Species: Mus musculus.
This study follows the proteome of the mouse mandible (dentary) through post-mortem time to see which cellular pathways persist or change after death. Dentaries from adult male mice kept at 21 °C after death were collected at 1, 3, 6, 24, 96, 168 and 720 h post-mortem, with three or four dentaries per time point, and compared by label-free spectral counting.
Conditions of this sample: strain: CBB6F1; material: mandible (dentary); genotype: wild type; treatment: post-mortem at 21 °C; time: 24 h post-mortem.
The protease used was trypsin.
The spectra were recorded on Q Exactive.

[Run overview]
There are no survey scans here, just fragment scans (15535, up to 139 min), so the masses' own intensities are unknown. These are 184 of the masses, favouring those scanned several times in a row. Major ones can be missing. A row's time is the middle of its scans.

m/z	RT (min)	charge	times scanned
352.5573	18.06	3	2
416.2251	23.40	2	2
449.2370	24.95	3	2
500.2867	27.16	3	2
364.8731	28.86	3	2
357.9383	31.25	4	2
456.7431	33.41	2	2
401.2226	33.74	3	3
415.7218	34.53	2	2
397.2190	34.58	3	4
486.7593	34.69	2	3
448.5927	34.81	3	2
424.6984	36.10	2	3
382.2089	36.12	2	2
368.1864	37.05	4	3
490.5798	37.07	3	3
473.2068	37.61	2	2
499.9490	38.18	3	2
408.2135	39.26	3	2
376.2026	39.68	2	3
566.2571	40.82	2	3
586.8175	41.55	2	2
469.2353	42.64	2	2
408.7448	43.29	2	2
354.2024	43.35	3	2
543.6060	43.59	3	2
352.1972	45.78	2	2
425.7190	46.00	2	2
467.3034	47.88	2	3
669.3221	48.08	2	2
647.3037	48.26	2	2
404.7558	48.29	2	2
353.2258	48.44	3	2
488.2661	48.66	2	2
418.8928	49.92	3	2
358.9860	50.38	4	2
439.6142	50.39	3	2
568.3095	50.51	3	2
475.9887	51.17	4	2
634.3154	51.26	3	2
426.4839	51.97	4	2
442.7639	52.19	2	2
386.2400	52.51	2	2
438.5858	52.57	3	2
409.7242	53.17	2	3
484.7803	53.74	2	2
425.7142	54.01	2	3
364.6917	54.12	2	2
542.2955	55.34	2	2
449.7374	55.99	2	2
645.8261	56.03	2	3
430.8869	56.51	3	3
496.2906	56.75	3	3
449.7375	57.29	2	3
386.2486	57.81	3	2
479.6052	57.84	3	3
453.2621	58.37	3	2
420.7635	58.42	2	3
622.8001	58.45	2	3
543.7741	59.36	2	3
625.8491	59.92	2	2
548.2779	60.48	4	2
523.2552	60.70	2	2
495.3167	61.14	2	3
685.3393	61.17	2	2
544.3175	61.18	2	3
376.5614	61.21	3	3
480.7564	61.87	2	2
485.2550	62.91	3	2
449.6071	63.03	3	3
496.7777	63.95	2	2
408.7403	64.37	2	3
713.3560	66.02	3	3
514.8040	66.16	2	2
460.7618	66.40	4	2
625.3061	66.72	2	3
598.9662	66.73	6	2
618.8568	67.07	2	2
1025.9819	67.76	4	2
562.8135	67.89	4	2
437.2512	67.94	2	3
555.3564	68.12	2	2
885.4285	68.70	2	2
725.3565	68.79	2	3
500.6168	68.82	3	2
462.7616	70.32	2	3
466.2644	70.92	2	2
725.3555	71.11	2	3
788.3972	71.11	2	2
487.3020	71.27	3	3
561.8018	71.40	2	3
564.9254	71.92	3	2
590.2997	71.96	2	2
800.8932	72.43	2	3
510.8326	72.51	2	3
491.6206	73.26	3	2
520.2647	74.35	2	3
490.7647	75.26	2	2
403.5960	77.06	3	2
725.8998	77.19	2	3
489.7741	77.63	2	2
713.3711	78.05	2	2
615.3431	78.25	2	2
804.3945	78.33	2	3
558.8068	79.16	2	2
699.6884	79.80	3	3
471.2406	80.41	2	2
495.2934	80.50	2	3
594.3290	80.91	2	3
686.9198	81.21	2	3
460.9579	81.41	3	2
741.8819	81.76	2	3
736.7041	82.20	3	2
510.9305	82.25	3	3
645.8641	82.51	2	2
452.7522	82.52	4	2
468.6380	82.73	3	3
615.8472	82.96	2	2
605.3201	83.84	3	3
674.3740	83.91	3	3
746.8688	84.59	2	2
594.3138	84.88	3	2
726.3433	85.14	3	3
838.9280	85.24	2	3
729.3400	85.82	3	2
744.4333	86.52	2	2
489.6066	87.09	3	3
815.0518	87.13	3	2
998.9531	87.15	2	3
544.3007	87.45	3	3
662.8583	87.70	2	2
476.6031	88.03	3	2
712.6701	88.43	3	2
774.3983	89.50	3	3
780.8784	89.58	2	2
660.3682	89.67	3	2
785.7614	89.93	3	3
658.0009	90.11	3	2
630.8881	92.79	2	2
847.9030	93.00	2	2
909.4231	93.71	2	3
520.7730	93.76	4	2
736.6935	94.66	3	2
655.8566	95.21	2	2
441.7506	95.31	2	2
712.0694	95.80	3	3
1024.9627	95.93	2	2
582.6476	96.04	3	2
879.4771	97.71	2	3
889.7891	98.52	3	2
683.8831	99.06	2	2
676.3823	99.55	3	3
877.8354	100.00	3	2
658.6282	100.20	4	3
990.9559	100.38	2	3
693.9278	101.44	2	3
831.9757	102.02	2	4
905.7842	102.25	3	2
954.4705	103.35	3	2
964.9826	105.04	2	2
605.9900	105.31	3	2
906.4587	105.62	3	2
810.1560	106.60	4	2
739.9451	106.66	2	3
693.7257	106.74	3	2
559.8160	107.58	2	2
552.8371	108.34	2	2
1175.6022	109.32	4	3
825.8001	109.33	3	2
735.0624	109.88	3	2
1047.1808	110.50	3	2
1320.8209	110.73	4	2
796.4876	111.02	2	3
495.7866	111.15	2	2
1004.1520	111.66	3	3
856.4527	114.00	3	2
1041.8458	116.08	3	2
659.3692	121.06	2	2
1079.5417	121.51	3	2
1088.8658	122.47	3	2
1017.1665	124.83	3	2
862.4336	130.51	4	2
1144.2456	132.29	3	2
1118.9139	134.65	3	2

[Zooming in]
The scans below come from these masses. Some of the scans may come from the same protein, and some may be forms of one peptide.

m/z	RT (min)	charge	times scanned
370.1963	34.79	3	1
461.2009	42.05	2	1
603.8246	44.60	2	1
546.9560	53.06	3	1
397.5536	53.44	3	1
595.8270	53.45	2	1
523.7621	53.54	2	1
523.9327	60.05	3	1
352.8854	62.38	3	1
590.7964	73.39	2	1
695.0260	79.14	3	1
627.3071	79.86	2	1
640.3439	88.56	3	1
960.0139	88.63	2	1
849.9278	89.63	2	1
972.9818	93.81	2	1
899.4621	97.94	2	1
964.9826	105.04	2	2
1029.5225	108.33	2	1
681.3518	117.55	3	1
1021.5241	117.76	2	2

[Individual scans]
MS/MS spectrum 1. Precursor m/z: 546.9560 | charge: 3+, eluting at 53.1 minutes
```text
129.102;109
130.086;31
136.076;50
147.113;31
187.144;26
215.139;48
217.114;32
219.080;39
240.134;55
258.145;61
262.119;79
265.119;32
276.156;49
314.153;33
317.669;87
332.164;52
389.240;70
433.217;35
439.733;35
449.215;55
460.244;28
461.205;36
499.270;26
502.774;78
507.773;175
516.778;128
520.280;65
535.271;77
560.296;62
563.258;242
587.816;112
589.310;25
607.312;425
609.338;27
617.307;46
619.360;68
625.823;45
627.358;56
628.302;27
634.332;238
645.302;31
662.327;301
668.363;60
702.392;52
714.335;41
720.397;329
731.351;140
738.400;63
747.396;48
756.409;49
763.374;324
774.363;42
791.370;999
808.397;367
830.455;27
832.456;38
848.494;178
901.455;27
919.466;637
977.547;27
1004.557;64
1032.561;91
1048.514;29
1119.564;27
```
Proposed peptide: YERNVEKISMLEK (99%)
Fragment annotation: 791.370 -> b6, 919.466 -> b7, 607.312 -> y5, 720.397 -> y6, 763.374 -> a6, 662.327 -> b5, 563.258 -> b4, 634.332 -> a5, 848.494 -> y7, 507.773 -> b8-H2O 2+, 516.778 -> b8 2+, 129.102 -> y1-H2O, 389.240 -> y3, 520.280 -> y4, 738.400 -> y12 2+, 560.296 -> b9 2+, 258.145 -> y2-H2O, 449.215 -> b3, 702.392 -> y6-H2O, 332.164 -> int(ISM), 136.076 -> immonium Y, 276.156 -> y2, 617.307 -> b10-NH3 2+, 219.080 -> int(SM), 461.205 -> int(SMLE), 314.153 -> int(ISM-H2O), 265.119 -> a2, 130.086 -> y1-NH3, 147.113 -> y1, 645.302 -> b5-NH3, 901.455 -> b7-H2O

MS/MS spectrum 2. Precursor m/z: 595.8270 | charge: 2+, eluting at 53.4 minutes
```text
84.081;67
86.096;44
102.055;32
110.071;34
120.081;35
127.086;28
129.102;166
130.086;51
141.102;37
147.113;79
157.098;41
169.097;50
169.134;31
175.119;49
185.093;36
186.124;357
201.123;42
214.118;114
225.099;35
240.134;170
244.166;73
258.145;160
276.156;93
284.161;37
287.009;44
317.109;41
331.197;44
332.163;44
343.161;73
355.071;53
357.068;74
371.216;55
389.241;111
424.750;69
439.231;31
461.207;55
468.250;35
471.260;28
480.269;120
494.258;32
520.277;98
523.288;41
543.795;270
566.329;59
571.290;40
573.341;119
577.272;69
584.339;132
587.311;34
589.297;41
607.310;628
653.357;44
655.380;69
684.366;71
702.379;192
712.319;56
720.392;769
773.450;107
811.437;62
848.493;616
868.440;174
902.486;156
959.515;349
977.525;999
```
Against scan 1, this peptide measures about 448.21 Da lighter. Recurring here: scan 1's y1, y2, y3, y4, y5, y6 and y7. Shifted by that mass: that scan's b5 to 214.118 (b2 here), b6 to 343.161 (b3 here), b7 to 471.260 (b4 here).
Proposed peptide: NVEKISMLEK (99%)
Fragment annotation: 977.525 -> y8, 720.392 -> y6, 607.310 -> y5, 848.493 -> y7, 186.124 -> a2, 959.515 -> y8-H2O, 702.379 -> y6-H2O, 129.102 -> y1-H2O, 258.145 -> y2-H2O, 584.339 -> b5, 480.269 -> y8-H2O 2+, 214.118 -> b2, 389.241 -> y3, 520.277 -> y4, 276.156 -> y2, 147.113 -> y1, 343.161 -> b3, 424.750 -> y7 2+, 84.081 -> immonium K-NH3, 566.329 -> b5-H2O, 461.207 -> int(SMLE), 130.086 -> y1-NH3, 86.096 -> immonium L/I, 653.357 -> b6-H2O, 332.163 -> int(ISM), 201.123 -> int(IS), 589.297 -> y5-H2O, 284.161 -> b5-NH3 2+, 587.311 -> p-NH3 2+, 102.055 -> immonium E, 471.260 -> b4

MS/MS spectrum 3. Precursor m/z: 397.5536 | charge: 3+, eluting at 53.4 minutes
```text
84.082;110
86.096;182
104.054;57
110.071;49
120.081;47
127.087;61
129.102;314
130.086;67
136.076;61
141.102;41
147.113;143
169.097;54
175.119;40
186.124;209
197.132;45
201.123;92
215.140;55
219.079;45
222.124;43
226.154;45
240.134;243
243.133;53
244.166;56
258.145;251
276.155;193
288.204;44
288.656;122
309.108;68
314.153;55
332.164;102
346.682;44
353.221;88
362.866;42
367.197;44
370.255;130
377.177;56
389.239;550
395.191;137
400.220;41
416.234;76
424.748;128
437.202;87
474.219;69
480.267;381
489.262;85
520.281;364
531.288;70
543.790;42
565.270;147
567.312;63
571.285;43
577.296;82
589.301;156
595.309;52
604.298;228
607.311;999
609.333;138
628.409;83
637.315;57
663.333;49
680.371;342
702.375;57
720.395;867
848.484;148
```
Same neutral mass as scan 2, at another charge and at about the same time. The peaks in common include that scan's y1, y2, y3, y4, y5, y6, y7 and y7 2+.
Proposed peptide: NVEKISMLEK (99%)
Fragment annotation: 607.311 -> y5, 720.395 -> y6, 389.239 -> y3, 480.267 -> y8-H2O 2+, 520.281 -> y4, 129.102 -> y1-H2O, 258.145 -> y2-H2O, 186.124 -> a2, 276.155 -> y2, 86.096 -> immonium L/I, 589.301 -> y5-H2O, 848.484 -> y7, 147.113 -> y1, 424.748 -> y7 2+, 84.082 -> immonium K-NH3, 332.164 -> int(ISM), 201.123 -> int(IS), 416.234 -> y7-NH3 2+, 130.086 -> y1-NH3, 567.312 -> b5-NH3, 104.054 -> immonium M, 314.153 -> int(ISM-H2O), 215.140 -> int(LE-CO), 243.133 -> int(LE), 219.079 -> int(SM)

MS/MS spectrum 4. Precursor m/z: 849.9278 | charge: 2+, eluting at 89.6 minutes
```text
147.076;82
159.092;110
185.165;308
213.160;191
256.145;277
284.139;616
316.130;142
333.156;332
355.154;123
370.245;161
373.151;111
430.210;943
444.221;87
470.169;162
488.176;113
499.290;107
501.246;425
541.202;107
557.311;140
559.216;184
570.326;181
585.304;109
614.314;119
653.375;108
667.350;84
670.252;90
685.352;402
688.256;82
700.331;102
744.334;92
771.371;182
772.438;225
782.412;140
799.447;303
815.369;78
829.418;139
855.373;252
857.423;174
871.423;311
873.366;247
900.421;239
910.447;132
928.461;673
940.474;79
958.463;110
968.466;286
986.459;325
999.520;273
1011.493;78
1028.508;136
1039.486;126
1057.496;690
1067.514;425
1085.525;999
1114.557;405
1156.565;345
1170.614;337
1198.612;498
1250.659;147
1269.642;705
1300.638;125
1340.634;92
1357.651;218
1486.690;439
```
Proposed peptide: IVEGWDAEKGIAPWQ (99%)
Fragment annotation: 1085.525 -> b10, 430.210 -> y3, 1269.642 -> b12, 284.139 -> int(PW), 1198.612 -> b11, 1486.690 -> y13, 501.246 -> y4, 1067.514 -> b10-H2O, 1114.557 -> y10, 1170.614 -> a11, 333.156 -> y2, 185.165 -> a2, 799.447 -> y7, 256.145 -> int(PW-CO), 999.520 -> y9, 900.421 -> b8, 1357.651 -> y12, 213.160 -> b2, 771.371 -> b7, 370.245 -> int(KGIA), 316.130 -> y2-NH3, 557.311 -> a5, 782.412 -> y7-NH3, 1028.508 -> b9, 1300.638 -> y11, 488.176 -> int(EGWD), 373.151 -> int(EGW), 159.092 -> immonium W, 585.304 -> b5, 700.331 -> b6, 1340.634 -> y12-NH3, 147.076 -> y1

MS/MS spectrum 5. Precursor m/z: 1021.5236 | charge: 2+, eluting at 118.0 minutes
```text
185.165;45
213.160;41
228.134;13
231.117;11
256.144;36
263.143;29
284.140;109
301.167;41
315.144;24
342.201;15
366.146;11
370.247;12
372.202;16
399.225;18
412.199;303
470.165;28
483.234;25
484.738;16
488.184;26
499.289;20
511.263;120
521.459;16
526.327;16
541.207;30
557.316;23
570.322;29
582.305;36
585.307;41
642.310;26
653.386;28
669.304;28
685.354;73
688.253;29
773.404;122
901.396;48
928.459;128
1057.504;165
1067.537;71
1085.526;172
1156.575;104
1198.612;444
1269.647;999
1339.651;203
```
Against scan 4, the neutral mass is about 343.19 Da heavier. The peaks in common include that scan's b2, b5, b10, b11 and b12. Moved by the same mass: scan 4's y3 to 773.404 (y6 here).
Proposed peptide: IVEGWDAEKGIAPWQVML (90%)
Fragment annotation: 1269.647 -> b12, 1198.612 -> b11, 412.199 -> int(PWQ), 1085.526 -> b10, 773.404 -> y6, 511.263 -> int(PWQV), 284.140 -> int(PW), 185.165 -> a2, 585.307 -> b5, 213.160 -> b2, 256.144 -> int(PW-CO), 263.143 -> y2, 642.310 -> int(PWQVM), 483.234 -> int(APWQ), 315.144 -> int(WQ), 399.225 -> b4, 342.201 -> b3, 228.134 -> int(QV), 370.247 -> int(KGIA), 231.117 -> int(VM)

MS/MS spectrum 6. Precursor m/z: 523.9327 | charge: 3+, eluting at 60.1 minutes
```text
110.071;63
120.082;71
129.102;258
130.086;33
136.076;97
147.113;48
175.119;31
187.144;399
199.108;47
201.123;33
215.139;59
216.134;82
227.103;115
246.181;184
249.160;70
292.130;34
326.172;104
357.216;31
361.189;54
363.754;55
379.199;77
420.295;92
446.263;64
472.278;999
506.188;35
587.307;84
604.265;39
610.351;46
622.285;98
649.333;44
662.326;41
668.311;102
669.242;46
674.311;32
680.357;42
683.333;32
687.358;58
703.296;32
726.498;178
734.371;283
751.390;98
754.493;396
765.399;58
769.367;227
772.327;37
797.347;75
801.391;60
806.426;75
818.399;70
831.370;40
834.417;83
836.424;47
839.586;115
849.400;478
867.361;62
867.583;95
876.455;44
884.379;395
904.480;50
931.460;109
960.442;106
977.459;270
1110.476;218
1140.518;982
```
Proposed peptide: TLSKYQDFDPEVK (99%)
Fragment annotation: 472.278 -> y4, 1140.518 -> y9, 849.400 -> y7, 187.144 -> a2, 734.371 -> y6, 977.459 -> y8, 129.102 -> y1-H2O, 246.181 -> y2, 227.103 -> int(PE), 326.172 -> int(PEV), 136.076 -> immonium Y, 587.307 -> y5, 216.134 -> int(SK), 379.199 -> int(SKY), 120.082 -> immonium F, 818.399 -> b7-H2O, 215.139 -> b2, 361.189 -> int(SKY-H2O), 147.113 -> y1, 199.108 -> int(PE-CO), 506.188 -> int(QDFD), 292.130 -> int(YQ), 201.123 -> int(LS), 130.086 -> y1-NH3, 357.216 -> y3-H2O

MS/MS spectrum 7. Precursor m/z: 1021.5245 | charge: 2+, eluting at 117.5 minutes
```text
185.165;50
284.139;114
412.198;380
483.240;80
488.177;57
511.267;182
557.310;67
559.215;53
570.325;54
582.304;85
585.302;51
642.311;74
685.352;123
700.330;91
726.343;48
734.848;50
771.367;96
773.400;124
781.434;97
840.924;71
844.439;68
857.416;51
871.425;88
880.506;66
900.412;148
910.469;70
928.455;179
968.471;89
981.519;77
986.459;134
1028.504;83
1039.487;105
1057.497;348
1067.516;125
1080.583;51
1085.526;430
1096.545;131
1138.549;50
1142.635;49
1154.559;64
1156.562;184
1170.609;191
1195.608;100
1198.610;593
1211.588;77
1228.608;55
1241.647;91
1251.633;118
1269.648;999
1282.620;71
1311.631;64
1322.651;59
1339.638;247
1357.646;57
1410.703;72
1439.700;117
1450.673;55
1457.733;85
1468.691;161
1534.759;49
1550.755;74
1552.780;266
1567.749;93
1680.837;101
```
Same precursor as scan 5. Recurring here: that scan's b5, b10, b11, b12 and y6.
Proposed peptide: IVEGWDAEKGIAPWQVML (99%)
Fragment annotation: 1269.648 -> b12, 1198.610 -> b11, 1085.526 -> b10, 412.198 -> int(PWQ), 1552.780 -> b14, 1170.609 -> a11, 511.267 -> int(PWQV), 900.412 -> b8, 1067.516 -> b10-H2O, 773.400 -> y6, 1251.633 -> b12-H2O, 284.139 -> int(PW), 1680.837 -> b15, 771.367 -> b7, 700.330 -> b6, 1241.647 -> a12, 1457.733 -> y13, 1028.504 -> b9, 642.311 -> int(PWQVM), 840.924 -> b15 2+, 844.439 -> y7, 557.310 -> a5, 488.177 -> int(EGWD), 585.302 -> b5, 185.165 -> a2, 1142.635 -> y10, 1534.759 -> b14-H2O

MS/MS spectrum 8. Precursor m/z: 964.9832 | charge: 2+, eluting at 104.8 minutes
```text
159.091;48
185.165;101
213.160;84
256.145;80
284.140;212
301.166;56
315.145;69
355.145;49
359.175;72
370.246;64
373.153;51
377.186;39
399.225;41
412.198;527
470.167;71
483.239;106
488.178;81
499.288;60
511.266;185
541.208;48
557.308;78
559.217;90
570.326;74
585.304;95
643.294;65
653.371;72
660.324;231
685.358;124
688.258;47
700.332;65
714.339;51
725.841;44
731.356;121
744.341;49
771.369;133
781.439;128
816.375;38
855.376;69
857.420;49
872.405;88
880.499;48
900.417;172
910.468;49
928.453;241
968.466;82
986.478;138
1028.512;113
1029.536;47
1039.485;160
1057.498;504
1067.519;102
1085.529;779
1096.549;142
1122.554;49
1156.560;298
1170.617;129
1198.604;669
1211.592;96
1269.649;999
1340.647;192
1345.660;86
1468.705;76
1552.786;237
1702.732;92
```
Against scan 5, the neutral mass is about 113.08 Da lighter. Shared peaks include that scan's b2, b4, b5, b10, b11 and b12. Moved by the same mass: scan 5's y6 to 660.324 (y5 here).
Proposed peptide: IVEGWDAEKGIAPWQVM (99%)
Fragment annotation: 1269.649 -> b12, 1085.529 -> b10, 1198.604 -> b11, 412.198 -> int(PWQ), 1552.786 -> b14, 660.324 -> y5, 284.140 -> int(PW), 511.266 -> int(PWQV), 900.417 -> b8, 771.369 -> b7, 1170.617 -> a11, 731.356 -> y6, 1028.512 -> b9, 483.239 -> int(APWQ), 1067.519 -> b10-H2O, 185.165 -> a2, 585.304 -> b5, 213.160 -> b2, 488.178 -> int(EGWD), 256.145 -> int(PW-CO), 557.308 -> a5, 359.175 -> y3-H2O, 315.145 -> int(WQ), 700.332 -> b6, 643.294 -> y5-NH3, 370.246 -> int(KGIA), 373.153 -> int(EGW), 159.091 -> immonium W, 399.225 -> b4, 377.186 -> y3

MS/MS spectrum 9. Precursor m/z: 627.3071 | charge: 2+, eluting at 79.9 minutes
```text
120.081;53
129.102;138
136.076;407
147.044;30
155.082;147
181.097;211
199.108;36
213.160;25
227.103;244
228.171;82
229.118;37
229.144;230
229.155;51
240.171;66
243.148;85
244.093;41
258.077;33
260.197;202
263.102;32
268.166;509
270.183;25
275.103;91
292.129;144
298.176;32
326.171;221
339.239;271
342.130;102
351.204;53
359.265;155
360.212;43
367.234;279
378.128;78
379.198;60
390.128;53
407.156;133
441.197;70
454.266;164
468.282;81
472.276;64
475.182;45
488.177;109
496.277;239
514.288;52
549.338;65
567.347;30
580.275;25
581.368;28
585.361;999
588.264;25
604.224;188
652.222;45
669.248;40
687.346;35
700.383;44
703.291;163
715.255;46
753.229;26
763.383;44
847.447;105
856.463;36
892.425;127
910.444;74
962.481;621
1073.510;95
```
Proposed peptide: YQDFDPEVKL (99%)
Fragment annotation: 585.361 -> y5, 962.481 -> y8, 136.076 -> immonium Y, 326.171 -> int(PEV), 260.197 -> y2, 454.266 -> int(PEVK), 359.265 -> y3, 292.129 -> b2, 407.156 -> b3, 847.447 -> y7, 342.130 -> int(DPE), 1073.510 -> y9-NH3, 275.103 -> b2-NH3, 378.128 -> int(DFD), 441.197 -> int(DPEV), 120.081 -> immonium F, 390.128 -> b3-NH3, 652.222 -> b5-NH3, 475.182 -> int(DFDP), 700.383 -> y6, 669.248 -> b5, 567.347 -> y5-H2O

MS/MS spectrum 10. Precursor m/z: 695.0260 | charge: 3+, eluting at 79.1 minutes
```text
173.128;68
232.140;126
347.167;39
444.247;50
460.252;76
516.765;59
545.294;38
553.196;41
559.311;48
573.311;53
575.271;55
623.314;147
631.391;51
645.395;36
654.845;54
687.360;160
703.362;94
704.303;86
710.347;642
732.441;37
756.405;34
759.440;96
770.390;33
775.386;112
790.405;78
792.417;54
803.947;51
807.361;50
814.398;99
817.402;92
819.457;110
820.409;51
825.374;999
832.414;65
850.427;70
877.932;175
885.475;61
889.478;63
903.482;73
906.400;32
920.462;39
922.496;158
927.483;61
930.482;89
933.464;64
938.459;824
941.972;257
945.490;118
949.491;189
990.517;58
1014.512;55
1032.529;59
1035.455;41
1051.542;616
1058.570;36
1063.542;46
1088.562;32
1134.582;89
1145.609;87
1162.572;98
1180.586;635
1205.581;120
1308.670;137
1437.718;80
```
Proposed peptide: SLKDTTEKELLDSYIDGR (99%)
Fragment annotation: 825.374 -> y7, 938.459 -> y8, 710.347 -> y6, 1180.586 -> y10, 1051.542 -> y9, 941.972 -> y16 2+, 877.932 -> y15 2+, 687.360 -> b12 2+, 623.314 -> y5, 1308.670 -> y11, 232.140 -> y2, 775.386 -> b7, 1162.572 -> y10-H2O, 1145.609 -> b10, 1437.718 -> y12, 460.252 -> y4, 903.482 -> b8, 173.128 -> a2, 933.464 -> y16-NH3 2+, 885.475 -> b8-H2O, 516.765 -> b9 2+, 1032.529 -> b9, 1014.512 -> b9-H2O, 654.845 -> y11 2+, 573.311 -> b10 2+, 820.409 -> y14 2+, 444.247 -> b4, 807.361 -> y7-H2O, 920.462 -> y8-H2O, 347.167 -> y3, 545.294 -> b5

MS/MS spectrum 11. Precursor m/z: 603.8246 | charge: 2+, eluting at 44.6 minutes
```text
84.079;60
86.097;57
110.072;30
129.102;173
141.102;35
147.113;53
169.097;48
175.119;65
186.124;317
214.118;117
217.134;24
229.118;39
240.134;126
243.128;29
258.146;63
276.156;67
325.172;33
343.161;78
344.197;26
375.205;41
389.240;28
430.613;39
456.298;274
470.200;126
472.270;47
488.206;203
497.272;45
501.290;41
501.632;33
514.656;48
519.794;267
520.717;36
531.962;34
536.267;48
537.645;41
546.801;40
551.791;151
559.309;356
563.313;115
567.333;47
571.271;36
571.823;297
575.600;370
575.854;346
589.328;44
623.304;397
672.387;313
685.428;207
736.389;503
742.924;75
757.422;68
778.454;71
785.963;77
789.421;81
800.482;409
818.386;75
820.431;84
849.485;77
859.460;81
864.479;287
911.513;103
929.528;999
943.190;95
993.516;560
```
Compared with scan 2, the neutral mass is about 16.00 Da heavier. Shared peaks include that scan's b2, b3, y1, y2 and y3. Shifted by that mass: scan 2's y4 to 536.267, y5 to 623.304, y6 to 736.389, y7 to 864.479, y8 to 993.516.
Proposed peptide: NVEKISM[+15.9949]LEK (99%)
Fragment annotation: 929.528 -> y8-CH4SO, 993.516 -> y8, 736.389 -> y6, 800.482 -> y7-CH4SO, 623.304 -> y5, 559.309 -> y5-CH4SO, 186.124 -> a2, 672.387 -> y6-CH4SO, 571.823 -> p-CH4SO 2+, 864.479 -> y7, 129.102 -> y1-H2O, 214.118 -> b2, 343.161 -> b3, 276.156 -> y2, 258.146 -> y2-H2O, 86.097 -> immonium L/I, 147.113 -> y1, 536.267 -> y4, 497.272 -> y8 2+, 546.801 -> y9 2+, 389.240 -> y3

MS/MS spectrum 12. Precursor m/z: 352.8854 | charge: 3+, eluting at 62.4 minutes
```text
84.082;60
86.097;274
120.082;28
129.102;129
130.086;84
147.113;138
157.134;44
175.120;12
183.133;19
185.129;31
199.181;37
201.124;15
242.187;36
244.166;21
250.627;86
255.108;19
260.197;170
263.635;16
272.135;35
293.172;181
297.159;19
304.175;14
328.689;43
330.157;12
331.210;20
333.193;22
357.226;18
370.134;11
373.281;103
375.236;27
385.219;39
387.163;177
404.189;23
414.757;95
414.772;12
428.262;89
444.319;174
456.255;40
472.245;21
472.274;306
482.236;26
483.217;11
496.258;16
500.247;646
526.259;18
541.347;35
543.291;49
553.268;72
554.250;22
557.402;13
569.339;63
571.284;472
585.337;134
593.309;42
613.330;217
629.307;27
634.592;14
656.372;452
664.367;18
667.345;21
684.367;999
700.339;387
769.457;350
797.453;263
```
Proposed peptide: LDRDIALLK (99%)
Fragment annotation: 684.367 -> b6, 500.247 -> b4, 656.372 -> a6, 769.457 -> a7, 86.097 -> immonium L/I, 797.453 -> b7, 613.330 -> b5, 387.163 -> int(DRD), 444.319 -> y4, 260.197 -> y2, 147.113 -> y1, 585.337 -> a5, 129.102 -> y1-H2O, 373.281 -> y3, 250.627 -> b4 2+, 130.086 -> y1-NH3, 84.082 -> immonium K-NH3, 157.134 -> int(IA-CO), 456.255 -> int(RDIA), 385.219 -> b3, 242.187 -> y2-H2O, 272.135 -> int(DR), 185.129 -> int(IA), 482.236 -> b4-H2O, 667.345 -> b6-NH3, 357.226 -> a3, 201.124 -> a2, 557.402 -> y5, 414.772 -> y7 2+, 483.217 -> b4-NH3

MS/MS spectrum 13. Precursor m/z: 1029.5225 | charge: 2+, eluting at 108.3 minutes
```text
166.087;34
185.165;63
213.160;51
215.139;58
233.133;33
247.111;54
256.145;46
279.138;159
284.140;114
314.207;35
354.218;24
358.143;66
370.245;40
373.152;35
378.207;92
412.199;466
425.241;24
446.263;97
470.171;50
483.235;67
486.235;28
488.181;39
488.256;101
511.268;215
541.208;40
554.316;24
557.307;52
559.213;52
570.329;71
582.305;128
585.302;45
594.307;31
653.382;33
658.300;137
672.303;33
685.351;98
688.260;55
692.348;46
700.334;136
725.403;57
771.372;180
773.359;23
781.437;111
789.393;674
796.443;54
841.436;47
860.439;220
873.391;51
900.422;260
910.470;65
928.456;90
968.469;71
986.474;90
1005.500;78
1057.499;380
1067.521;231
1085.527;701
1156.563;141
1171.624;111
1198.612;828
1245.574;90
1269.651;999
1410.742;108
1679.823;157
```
Relative to scan 7, the neutral mass is about 16.00 Da heavier. The peaks in common include scan 7's b5, b6, b7, b8, b10, b11 and b12. Moved by the same mass: that scan's y6 to 789.393, y7 to 860.439.
Proposed peptide: IVEGWDAEKGIAPWQVM[+15.9949]L (99%)
Fragment annotation: 1269.651 -> b12, 1198.612 -> b11, 1085.527 -> b10, 789.393 -> y6, 412.199 -> int(PWQ), 900.422 -> b8, 1067.521 -> b10-H2O, 860.439 -> y7, 511.268 -> int(PWQV), 771.372 -> b7, 279.138 -> y2, 658.300 -> int(PWQVM[+15.9949]), 700.334 -> b6, 284.140 -> int(PW), 488.256 -> y4-H2O, 378.207 -> y3, 483.235 -> int(APWQ), 185.165 -> a2, 215.139 -> y2-CH4SO, 725.403 -> y6-CH4SO, 796.443 -> y7-CH4SO, 247.111 -> int(VM[+15.9949]), 557.307 -> a5, 213.160 -> b2, 256.145 -> int(PW-CO), 692.348 -> y5, 585.302 -> b5, 370.245 -> int(KGIA), 488.181 -> int(EGWD), 314.207 -> a3, 373.152 -> int(EGW)

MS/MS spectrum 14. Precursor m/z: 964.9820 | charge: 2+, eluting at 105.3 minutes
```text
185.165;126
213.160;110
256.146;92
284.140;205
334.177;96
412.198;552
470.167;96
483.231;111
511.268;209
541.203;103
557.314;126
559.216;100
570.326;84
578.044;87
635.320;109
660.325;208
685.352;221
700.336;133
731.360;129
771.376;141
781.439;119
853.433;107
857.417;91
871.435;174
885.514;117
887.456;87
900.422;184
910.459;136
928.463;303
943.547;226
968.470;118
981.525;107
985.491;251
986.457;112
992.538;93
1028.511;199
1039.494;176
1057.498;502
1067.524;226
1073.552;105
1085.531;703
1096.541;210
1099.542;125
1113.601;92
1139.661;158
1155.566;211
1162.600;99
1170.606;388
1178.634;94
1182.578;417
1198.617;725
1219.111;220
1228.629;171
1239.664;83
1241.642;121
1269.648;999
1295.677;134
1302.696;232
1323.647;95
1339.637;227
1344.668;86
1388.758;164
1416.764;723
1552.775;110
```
The same precursor as scan 8. The peaks in common include that scan's b8, b9, b10, b11, b12, b14, y5 and y6.
Proposed peptide: IVEGWDAEKGIAPWQVM (99%)
Fragment annotation: 1269.648 -> b12, 1198.617 -> b11, 1085.531 -> b10, 412.198 -> int(PWQ), 1067.524 -> b10-H2O, 511.268 -> int(PWQV), 660.325 -> y5, 1028.511 -> b9, 900.422 -> b8, 771.376 -> b7, 700.336 -> b6, 731.360 -> y6, 185.165 -> a2, 213.160 -> b2, 1552.775 -> b14, 635.320 -> b12 2+, 1344.668 -> y12

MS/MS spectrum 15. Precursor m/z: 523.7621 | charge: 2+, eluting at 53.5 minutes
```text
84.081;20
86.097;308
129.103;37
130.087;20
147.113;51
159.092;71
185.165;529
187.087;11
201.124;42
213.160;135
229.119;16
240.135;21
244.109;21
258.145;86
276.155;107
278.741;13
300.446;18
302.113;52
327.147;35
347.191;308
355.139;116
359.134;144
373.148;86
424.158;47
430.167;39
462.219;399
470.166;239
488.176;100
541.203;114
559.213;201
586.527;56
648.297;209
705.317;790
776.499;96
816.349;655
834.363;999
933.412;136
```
Relative to scan 4, this peptide measures about 652.33 Da lighter. Recurring here: scan 4's b2. Moved by the same mass: scan 4's y7 to 147.113 (y1 here), y9 to 347.191 (y3 here), y10 to 462.219 (y4 here), y11 to 648.297 (y5 here), y12 to 705.317 (y6 here).
Proposed peptide: IVEGWDAEK (99%)
Fragment annotation: 834.363 -> y7, 705.317 -> y6, 816.349 -> y7-H2O, 185.165 -> a2, 462.219 -> y4, 347.191 -> y3, 86.097 -> immonium L/I, 648.297 -> y5, 359.134 -> int(GWD), 213.160 -> b2, 355.139 -> int(EGW-H2O), 276.155 -> y2, 488.176 -> int(EGWD), 373.148 -> int(EGW), 258.145 -> y2-H2O, 159.092 -> immonium W, 302.113 -> int(WD), 147.113 -> y1, 201.124 -> int(VE-CO), 129.103 -> y1-H2O, 244.109 -> int(GW), 84.081 -> immonium K-NH3, 130.087 -> y1-NH3, 229.119 -> int(VE)

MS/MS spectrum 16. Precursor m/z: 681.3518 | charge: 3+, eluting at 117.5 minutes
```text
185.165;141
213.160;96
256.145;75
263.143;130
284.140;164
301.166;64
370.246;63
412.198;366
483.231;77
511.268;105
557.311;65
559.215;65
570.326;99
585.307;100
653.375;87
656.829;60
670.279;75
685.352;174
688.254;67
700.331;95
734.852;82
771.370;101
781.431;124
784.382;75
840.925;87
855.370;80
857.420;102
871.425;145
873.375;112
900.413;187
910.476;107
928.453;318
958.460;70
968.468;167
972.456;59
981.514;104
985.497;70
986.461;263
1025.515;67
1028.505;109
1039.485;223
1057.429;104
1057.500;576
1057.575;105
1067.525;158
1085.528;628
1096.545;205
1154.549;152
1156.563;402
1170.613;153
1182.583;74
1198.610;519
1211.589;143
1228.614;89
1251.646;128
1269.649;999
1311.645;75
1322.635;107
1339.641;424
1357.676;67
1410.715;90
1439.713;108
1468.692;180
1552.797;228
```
The same neutral mass as scan 7, in a different charge state and at about the same time. Recurring here: that scan's b6, b7, b8, b9, b10, b11, b12 and b15 2+.
Proposed peptide: IVEGWDAEKGIAPWQVML (99%)
Fragment annotation: 1269.649 -> b12, 1085.528 -> b10, 1198.610 -> b11, 412.198 -> int(PWQ), 900.413 -> b8, 1067.525 -> b10-H2O, 1170.613 -> a11, 185.165 -> a2, 263.143 -> y2, 1251.646 -> b12-H2O, 1028.505 -> b9, 511.268 -> int(PWQV), 771.370 -> b7, 585.307 -> b5, 213.160 -> b2, 700.331 -> b6, 840.925 -> b15 2+, 557.311 -> a5, 370.246 -> int(KGIA)

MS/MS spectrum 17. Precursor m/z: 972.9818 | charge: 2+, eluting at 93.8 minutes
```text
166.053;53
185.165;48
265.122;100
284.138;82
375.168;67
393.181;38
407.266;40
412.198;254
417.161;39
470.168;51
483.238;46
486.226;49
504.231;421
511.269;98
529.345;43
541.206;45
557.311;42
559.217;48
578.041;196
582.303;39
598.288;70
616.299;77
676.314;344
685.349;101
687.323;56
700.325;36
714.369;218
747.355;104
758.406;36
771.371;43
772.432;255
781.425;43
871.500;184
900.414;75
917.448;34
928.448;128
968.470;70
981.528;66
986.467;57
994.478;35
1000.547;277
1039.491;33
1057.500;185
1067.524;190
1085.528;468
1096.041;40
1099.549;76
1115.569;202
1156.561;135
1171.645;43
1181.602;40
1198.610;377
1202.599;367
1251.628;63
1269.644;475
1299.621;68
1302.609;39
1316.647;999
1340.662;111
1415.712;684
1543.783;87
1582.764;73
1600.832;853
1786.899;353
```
Compared with scan 8, this peptide measures about 16.00 Da heavier. The peaks in common include scan 8's b6, b7, b8, b10, b11 and b12. Shifted by that mass: that scan's y3 to 393.181, y5 to 676.314, y6 to 747.355.
Proposed peptide: IVEGWDAEKGIAPWQVM[+15.9949] (98%)
Fragment annotation: 1269.644 -> b12, 1085.528 -> b10, 1198.610 -> b11, 676.314 -> y5, 412.198 -> int(PWQ), 1067.524 -> b10-H2O, 747.355 -> y6, 265.122 -> y2, 511.269 -> int(PWQV), 900.414 -> b8, 375.168 -> y3-H2O, 1251.628 -> b12-H2O, 166.053 -> y1, 185.165 -> a2, 483.238 -> int(APWQ), 771.371 -> b7, 393.181 -> y3, 700.325 -> b6, 917.448 -> y8

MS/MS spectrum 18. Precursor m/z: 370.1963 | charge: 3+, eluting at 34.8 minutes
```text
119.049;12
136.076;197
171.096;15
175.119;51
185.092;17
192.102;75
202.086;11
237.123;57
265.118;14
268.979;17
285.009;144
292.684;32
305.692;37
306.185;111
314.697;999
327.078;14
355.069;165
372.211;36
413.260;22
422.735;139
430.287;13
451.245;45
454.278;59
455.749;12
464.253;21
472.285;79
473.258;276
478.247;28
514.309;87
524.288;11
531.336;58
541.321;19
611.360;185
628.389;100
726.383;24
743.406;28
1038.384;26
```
Proposed peptide: YTTDPTVRR (99%)
Fragment annotation: 314.697 -> y5 2+, 473.258 -> y8 2+, 136.076 -> immonium Y, 611.360 -> y5-NH3, 422.735 -> y7 2+, 306.185 -> y5-NH3 2+, 628.389 -> y5, 514.309 -> y4-NH3, 454.278 -> int(PTVR), 531.336 -> y4, 237.123 -> a2, 175.119 -> y1, 305.692 -> y5-H2O 2+, 372.211 -> y6 2+, 726.383 -> y6-NH3, 413.260 -> y3-NH3, 464.253 -> y8-H2O 2+, 265.118 -> b2, 430.287 -> y3

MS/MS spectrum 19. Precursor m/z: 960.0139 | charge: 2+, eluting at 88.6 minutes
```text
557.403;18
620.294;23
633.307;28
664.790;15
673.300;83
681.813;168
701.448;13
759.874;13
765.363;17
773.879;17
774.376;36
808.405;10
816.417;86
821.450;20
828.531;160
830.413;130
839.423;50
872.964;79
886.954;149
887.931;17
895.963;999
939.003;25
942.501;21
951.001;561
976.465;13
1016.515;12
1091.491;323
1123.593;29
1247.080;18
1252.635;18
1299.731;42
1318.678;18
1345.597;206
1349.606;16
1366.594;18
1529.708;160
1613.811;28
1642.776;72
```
Proposed peptide: YNWRENLDRDIALLK (99%)
Fragment annotation: 951.001 -> p-H2O 2+, 1091.491 -> b8, 1345.597 -> b10-NH3, 681.813 -> b10 2+, 1529.708 -> b12-NH3, 828.531 -> y7, 886.954 -> b14 2+, 830.413 -> b13 2+, 673.300 -> b10-NH3 2+, 1299.731 -> y11, 620.294 -> b4, 821.450 -> y13 2+, 557.403 -> y5, 773.879 -> b12 2+, 765.363 -> b12-NH3 2+, 976.465 -> b7

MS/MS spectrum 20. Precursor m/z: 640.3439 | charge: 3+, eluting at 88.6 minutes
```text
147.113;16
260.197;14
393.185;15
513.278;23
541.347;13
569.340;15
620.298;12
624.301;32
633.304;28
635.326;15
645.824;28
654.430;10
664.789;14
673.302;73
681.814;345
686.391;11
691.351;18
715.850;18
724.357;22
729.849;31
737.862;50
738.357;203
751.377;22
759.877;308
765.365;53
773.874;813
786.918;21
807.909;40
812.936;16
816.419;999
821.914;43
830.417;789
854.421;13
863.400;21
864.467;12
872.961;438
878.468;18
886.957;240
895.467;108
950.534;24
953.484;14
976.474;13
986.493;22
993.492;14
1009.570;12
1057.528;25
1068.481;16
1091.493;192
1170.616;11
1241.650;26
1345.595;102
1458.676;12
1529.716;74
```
Same neutral mass as scan 19, at another charge and at about the same time. Recurring here: that scan's b4, b7, b8, b10 2+, b12 2+, b13 2+ and b14 2+.
Proposed peptide: YNWRENLDRDIALLK (99%)
Fragment annotation: 773.874 -> b12 2+, 830.417 -> b13 2+, 681.814 -> b10 2+, 886.957 -> b14 2+, 738.357 -> b11 2+, 1091.493 -> b8, 1345.595 -> b10-NH3, 1529.716 -> b12-NH3, 673.302 -> b10-NH3 2+, 765.365 -> b12-NH3 2+, 624.301 -> b9 2+, 729.849 -> b11-NH3 2+, 513.278 -> int(RENL), 147.113 -> y1, 260.197 -> y2, 976.474 -> b7, 620.298 -> b4, 1458.676 -> b11-NH3

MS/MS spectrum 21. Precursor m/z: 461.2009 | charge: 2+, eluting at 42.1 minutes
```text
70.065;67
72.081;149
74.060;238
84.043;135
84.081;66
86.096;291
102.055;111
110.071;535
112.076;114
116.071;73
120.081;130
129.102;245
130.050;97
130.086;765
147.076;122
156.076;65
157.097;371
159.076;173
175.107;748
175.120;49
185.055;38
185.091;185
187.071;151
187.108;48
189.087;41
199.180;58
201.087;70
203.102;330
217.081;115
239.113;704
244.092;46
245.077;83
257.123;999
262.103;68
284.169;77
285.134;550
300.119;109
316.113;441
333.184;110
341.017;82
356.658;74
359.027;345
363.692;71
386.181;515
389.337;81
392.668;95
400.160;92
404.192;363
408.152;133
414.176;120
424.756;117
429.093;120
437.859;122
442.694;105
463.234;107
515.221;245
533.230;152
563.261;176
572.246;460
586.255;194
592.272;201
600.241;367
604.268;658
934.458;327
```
Proposed peptide: TTDAEFHT (99%)
Fragment annotation: 257.123 -> y2, 175.107 -> a2, 239.113 -> y2-H2O, 604.268 -> y5, 285.134 -> int(FH), 110.071 -> immonium H, 386.181 -> y3-H2O, 316.113 -> int(DAE), 404.192 -> y3, 203.102 -> b2, 515.221 -> y4-H2O, 74.060 -> a1, 586.255 -> y5-H2O, 185.091 -> b2-H2O, 159.076 -> int(DA-CO), 533.230 -> y4, 187.071 -> int(DA), 84.043 -> immonium E-H2O, 120.081 -> immonium F, 414.176 -> int(EFH), 217.081 -> int(TD), 102.055 -> y1-H2O, 300.119 -> b3-H2O, 392.668 -> b7-H2O 2+, 201.087 -> int(AE), 189.087 -> int(TD-CO)

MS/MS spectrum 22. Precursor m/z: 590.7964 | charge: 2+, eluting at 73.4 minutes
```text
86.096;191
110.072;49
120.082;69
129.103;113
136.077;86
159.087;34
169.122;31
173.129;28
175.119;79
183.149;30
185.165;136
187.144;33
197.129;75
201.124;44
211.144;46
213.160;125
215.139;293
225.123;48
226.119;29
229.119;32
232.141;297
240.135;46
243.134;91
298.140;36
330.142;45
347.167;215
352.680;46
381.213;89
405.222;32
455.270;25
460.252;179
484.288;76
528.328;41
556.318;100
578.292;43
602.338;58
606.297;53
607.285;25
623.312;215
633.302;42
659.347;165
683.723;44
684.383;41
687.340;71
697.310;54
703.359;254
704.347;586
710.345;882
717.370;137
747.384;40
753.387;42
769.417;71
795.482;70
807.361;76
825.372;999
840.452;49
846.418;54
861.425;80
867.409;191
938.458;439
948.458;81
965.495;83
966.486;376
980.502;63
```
Relative to scan 10, this peptide measures about 902.48 Da lighter. The peaks in common include scan 10's y2, y3, y4, y5, y6, y7 and y8. Shifted by that mass: scan 10's b10 to 243.134 (b2 here).
Proposed peptide: ELLDSYIDGR (99%)
Fragment annotation: 825.372 -> y7, 710.345 -> y6, 938.458 -> y8, 232.141 -> y2, 215.139 -> a2, 347.167 -> y3, 623.312 -> y5, 86.096 -> immonium L/I, 460.252 -> y4, 243.134 -> b2, 136.077 -> immonium Y, 175.119 -> y1, 807.361 -> y7-H2O, 225.123 -> b2-H2O, 330.142 -> y3-NH3, 201.124 -> int(LD-CO), 229.119 -> int(LD)

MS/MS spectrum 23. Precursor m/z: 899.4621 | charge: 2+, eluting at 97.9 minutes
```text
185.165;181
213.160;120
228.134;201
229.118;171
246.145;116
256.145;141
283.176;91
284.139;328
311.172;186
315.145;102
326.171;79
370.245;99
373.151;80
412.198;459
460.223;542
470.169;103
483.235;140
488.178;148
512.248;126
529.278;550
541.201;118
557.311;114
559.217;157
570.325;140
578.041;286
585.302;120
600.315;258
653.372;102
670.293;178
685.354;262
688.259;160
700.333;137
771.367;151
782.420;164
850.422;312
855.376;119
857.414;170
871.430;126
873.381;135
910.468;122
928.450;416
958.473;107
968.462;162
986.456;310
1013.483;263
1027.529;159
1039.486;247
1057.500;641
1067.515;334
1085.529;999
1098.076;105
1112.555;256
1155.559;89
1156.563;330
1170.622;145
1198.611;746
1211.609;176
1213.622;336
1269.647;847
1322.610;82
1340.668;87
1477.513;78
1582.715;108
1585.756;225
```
Against scan 4, this peptide measures about 99.07 Da heavier. Shared peaks include scan 4's b2, b5, b6, b7, b10, b11 and b12. Moved by the same mass: that scan's y1 to 246.145 (y2 here), y3 to 529.278 (y4 here), y4 to 600.315 (y5 here), y10 to 1213.622 (y11 here), y13 to 1585.756 (y14 here).
Proposed peptide: IVEGWDAEKGIAPWQV (99%)
Fragment annotation: 1085.529 -> b10, 1269.647 -> b12, 1198.611 -> b11, 529.278 -> y4, 412.198 -> int(PWQ), 1213.622 -> y11, 1067.515 -> b10-H2O, 600.315 -> y5, 1585.756 -> y14, 228.134 -> y2-H2O, 185.165 -> a2, 229.118 -> y2-NH3, 771.367 -> b7, 488.178 -> int(EGWD), 1170.622 -> a11, 483.235 -> int(APWQ), 700.333 -> b6, 512.248 -> y4-NH3, 213.160 -> b2, 585.302 -> b5, 246.145 -> y2, 557.311 -> a5, 370.245 -> int(KGIA), 373.151 -> int(EGW)

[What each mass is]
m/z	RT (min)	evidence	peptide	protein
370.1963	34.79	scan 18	YTTDPTVRR	F2
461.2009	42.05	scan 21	TTDAEFHT	F2
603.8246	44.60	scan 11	NVEKISM[+15.9949]LEK	F2
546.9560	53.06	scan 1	YERNVEKISMLEK	F2
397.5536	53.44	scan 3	NVEKISMLEK	F2
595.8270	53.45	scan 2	NVEKISMLEK	F2
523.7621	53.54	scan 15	IVEGWDAEK	F2
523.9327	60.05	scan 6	TLSKYQDFDPEVK	F2
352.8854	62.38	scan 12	LDRDIALLK	F2
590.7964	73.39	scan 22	ELLDSYIDGR	F2
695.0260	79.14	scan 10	SLKDTTEKELLDSYIDGR	F2
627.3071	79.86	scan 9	YQDFDPEVKL	F2
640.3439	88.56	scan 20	YNWRENLDRDIALLK	F2
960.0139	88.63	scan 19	YNWRENLDRDIALLK	F2
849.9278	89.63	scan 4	IVEGWDAEKGIAPWQ	F2
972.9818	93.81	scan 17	IVEGWDAEKGIAPWQVM[+15.9949]	F2
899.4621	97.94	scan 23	IVEGWDAEKGIAPWQV	F2
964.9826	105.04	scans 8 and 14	IVEGWDAEKGIAPWQVM	F2
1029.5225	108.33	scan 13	IVEGWDAEKGIAPWQVM[+15.9949]L	F2
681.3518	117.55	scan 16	IVEGWDAEKGIAPWQVML	F2
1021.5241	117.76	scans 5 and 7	IVEGWDAEKGIAPWQVML	F2

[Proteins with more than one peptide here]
- Scans 1, 2, 3, 4, 5, 6, 7, 8, 9, 10, 11, 12, 13, 14, 15, 16, 17, 18, 19, 20, 21, 22 and 23: 15 peptides of Prothrombin (F2, P19221). These scans cover residues 171-179, 246-259, 312-319, 343-378, 431-443 and 450-464 of its 618 residues.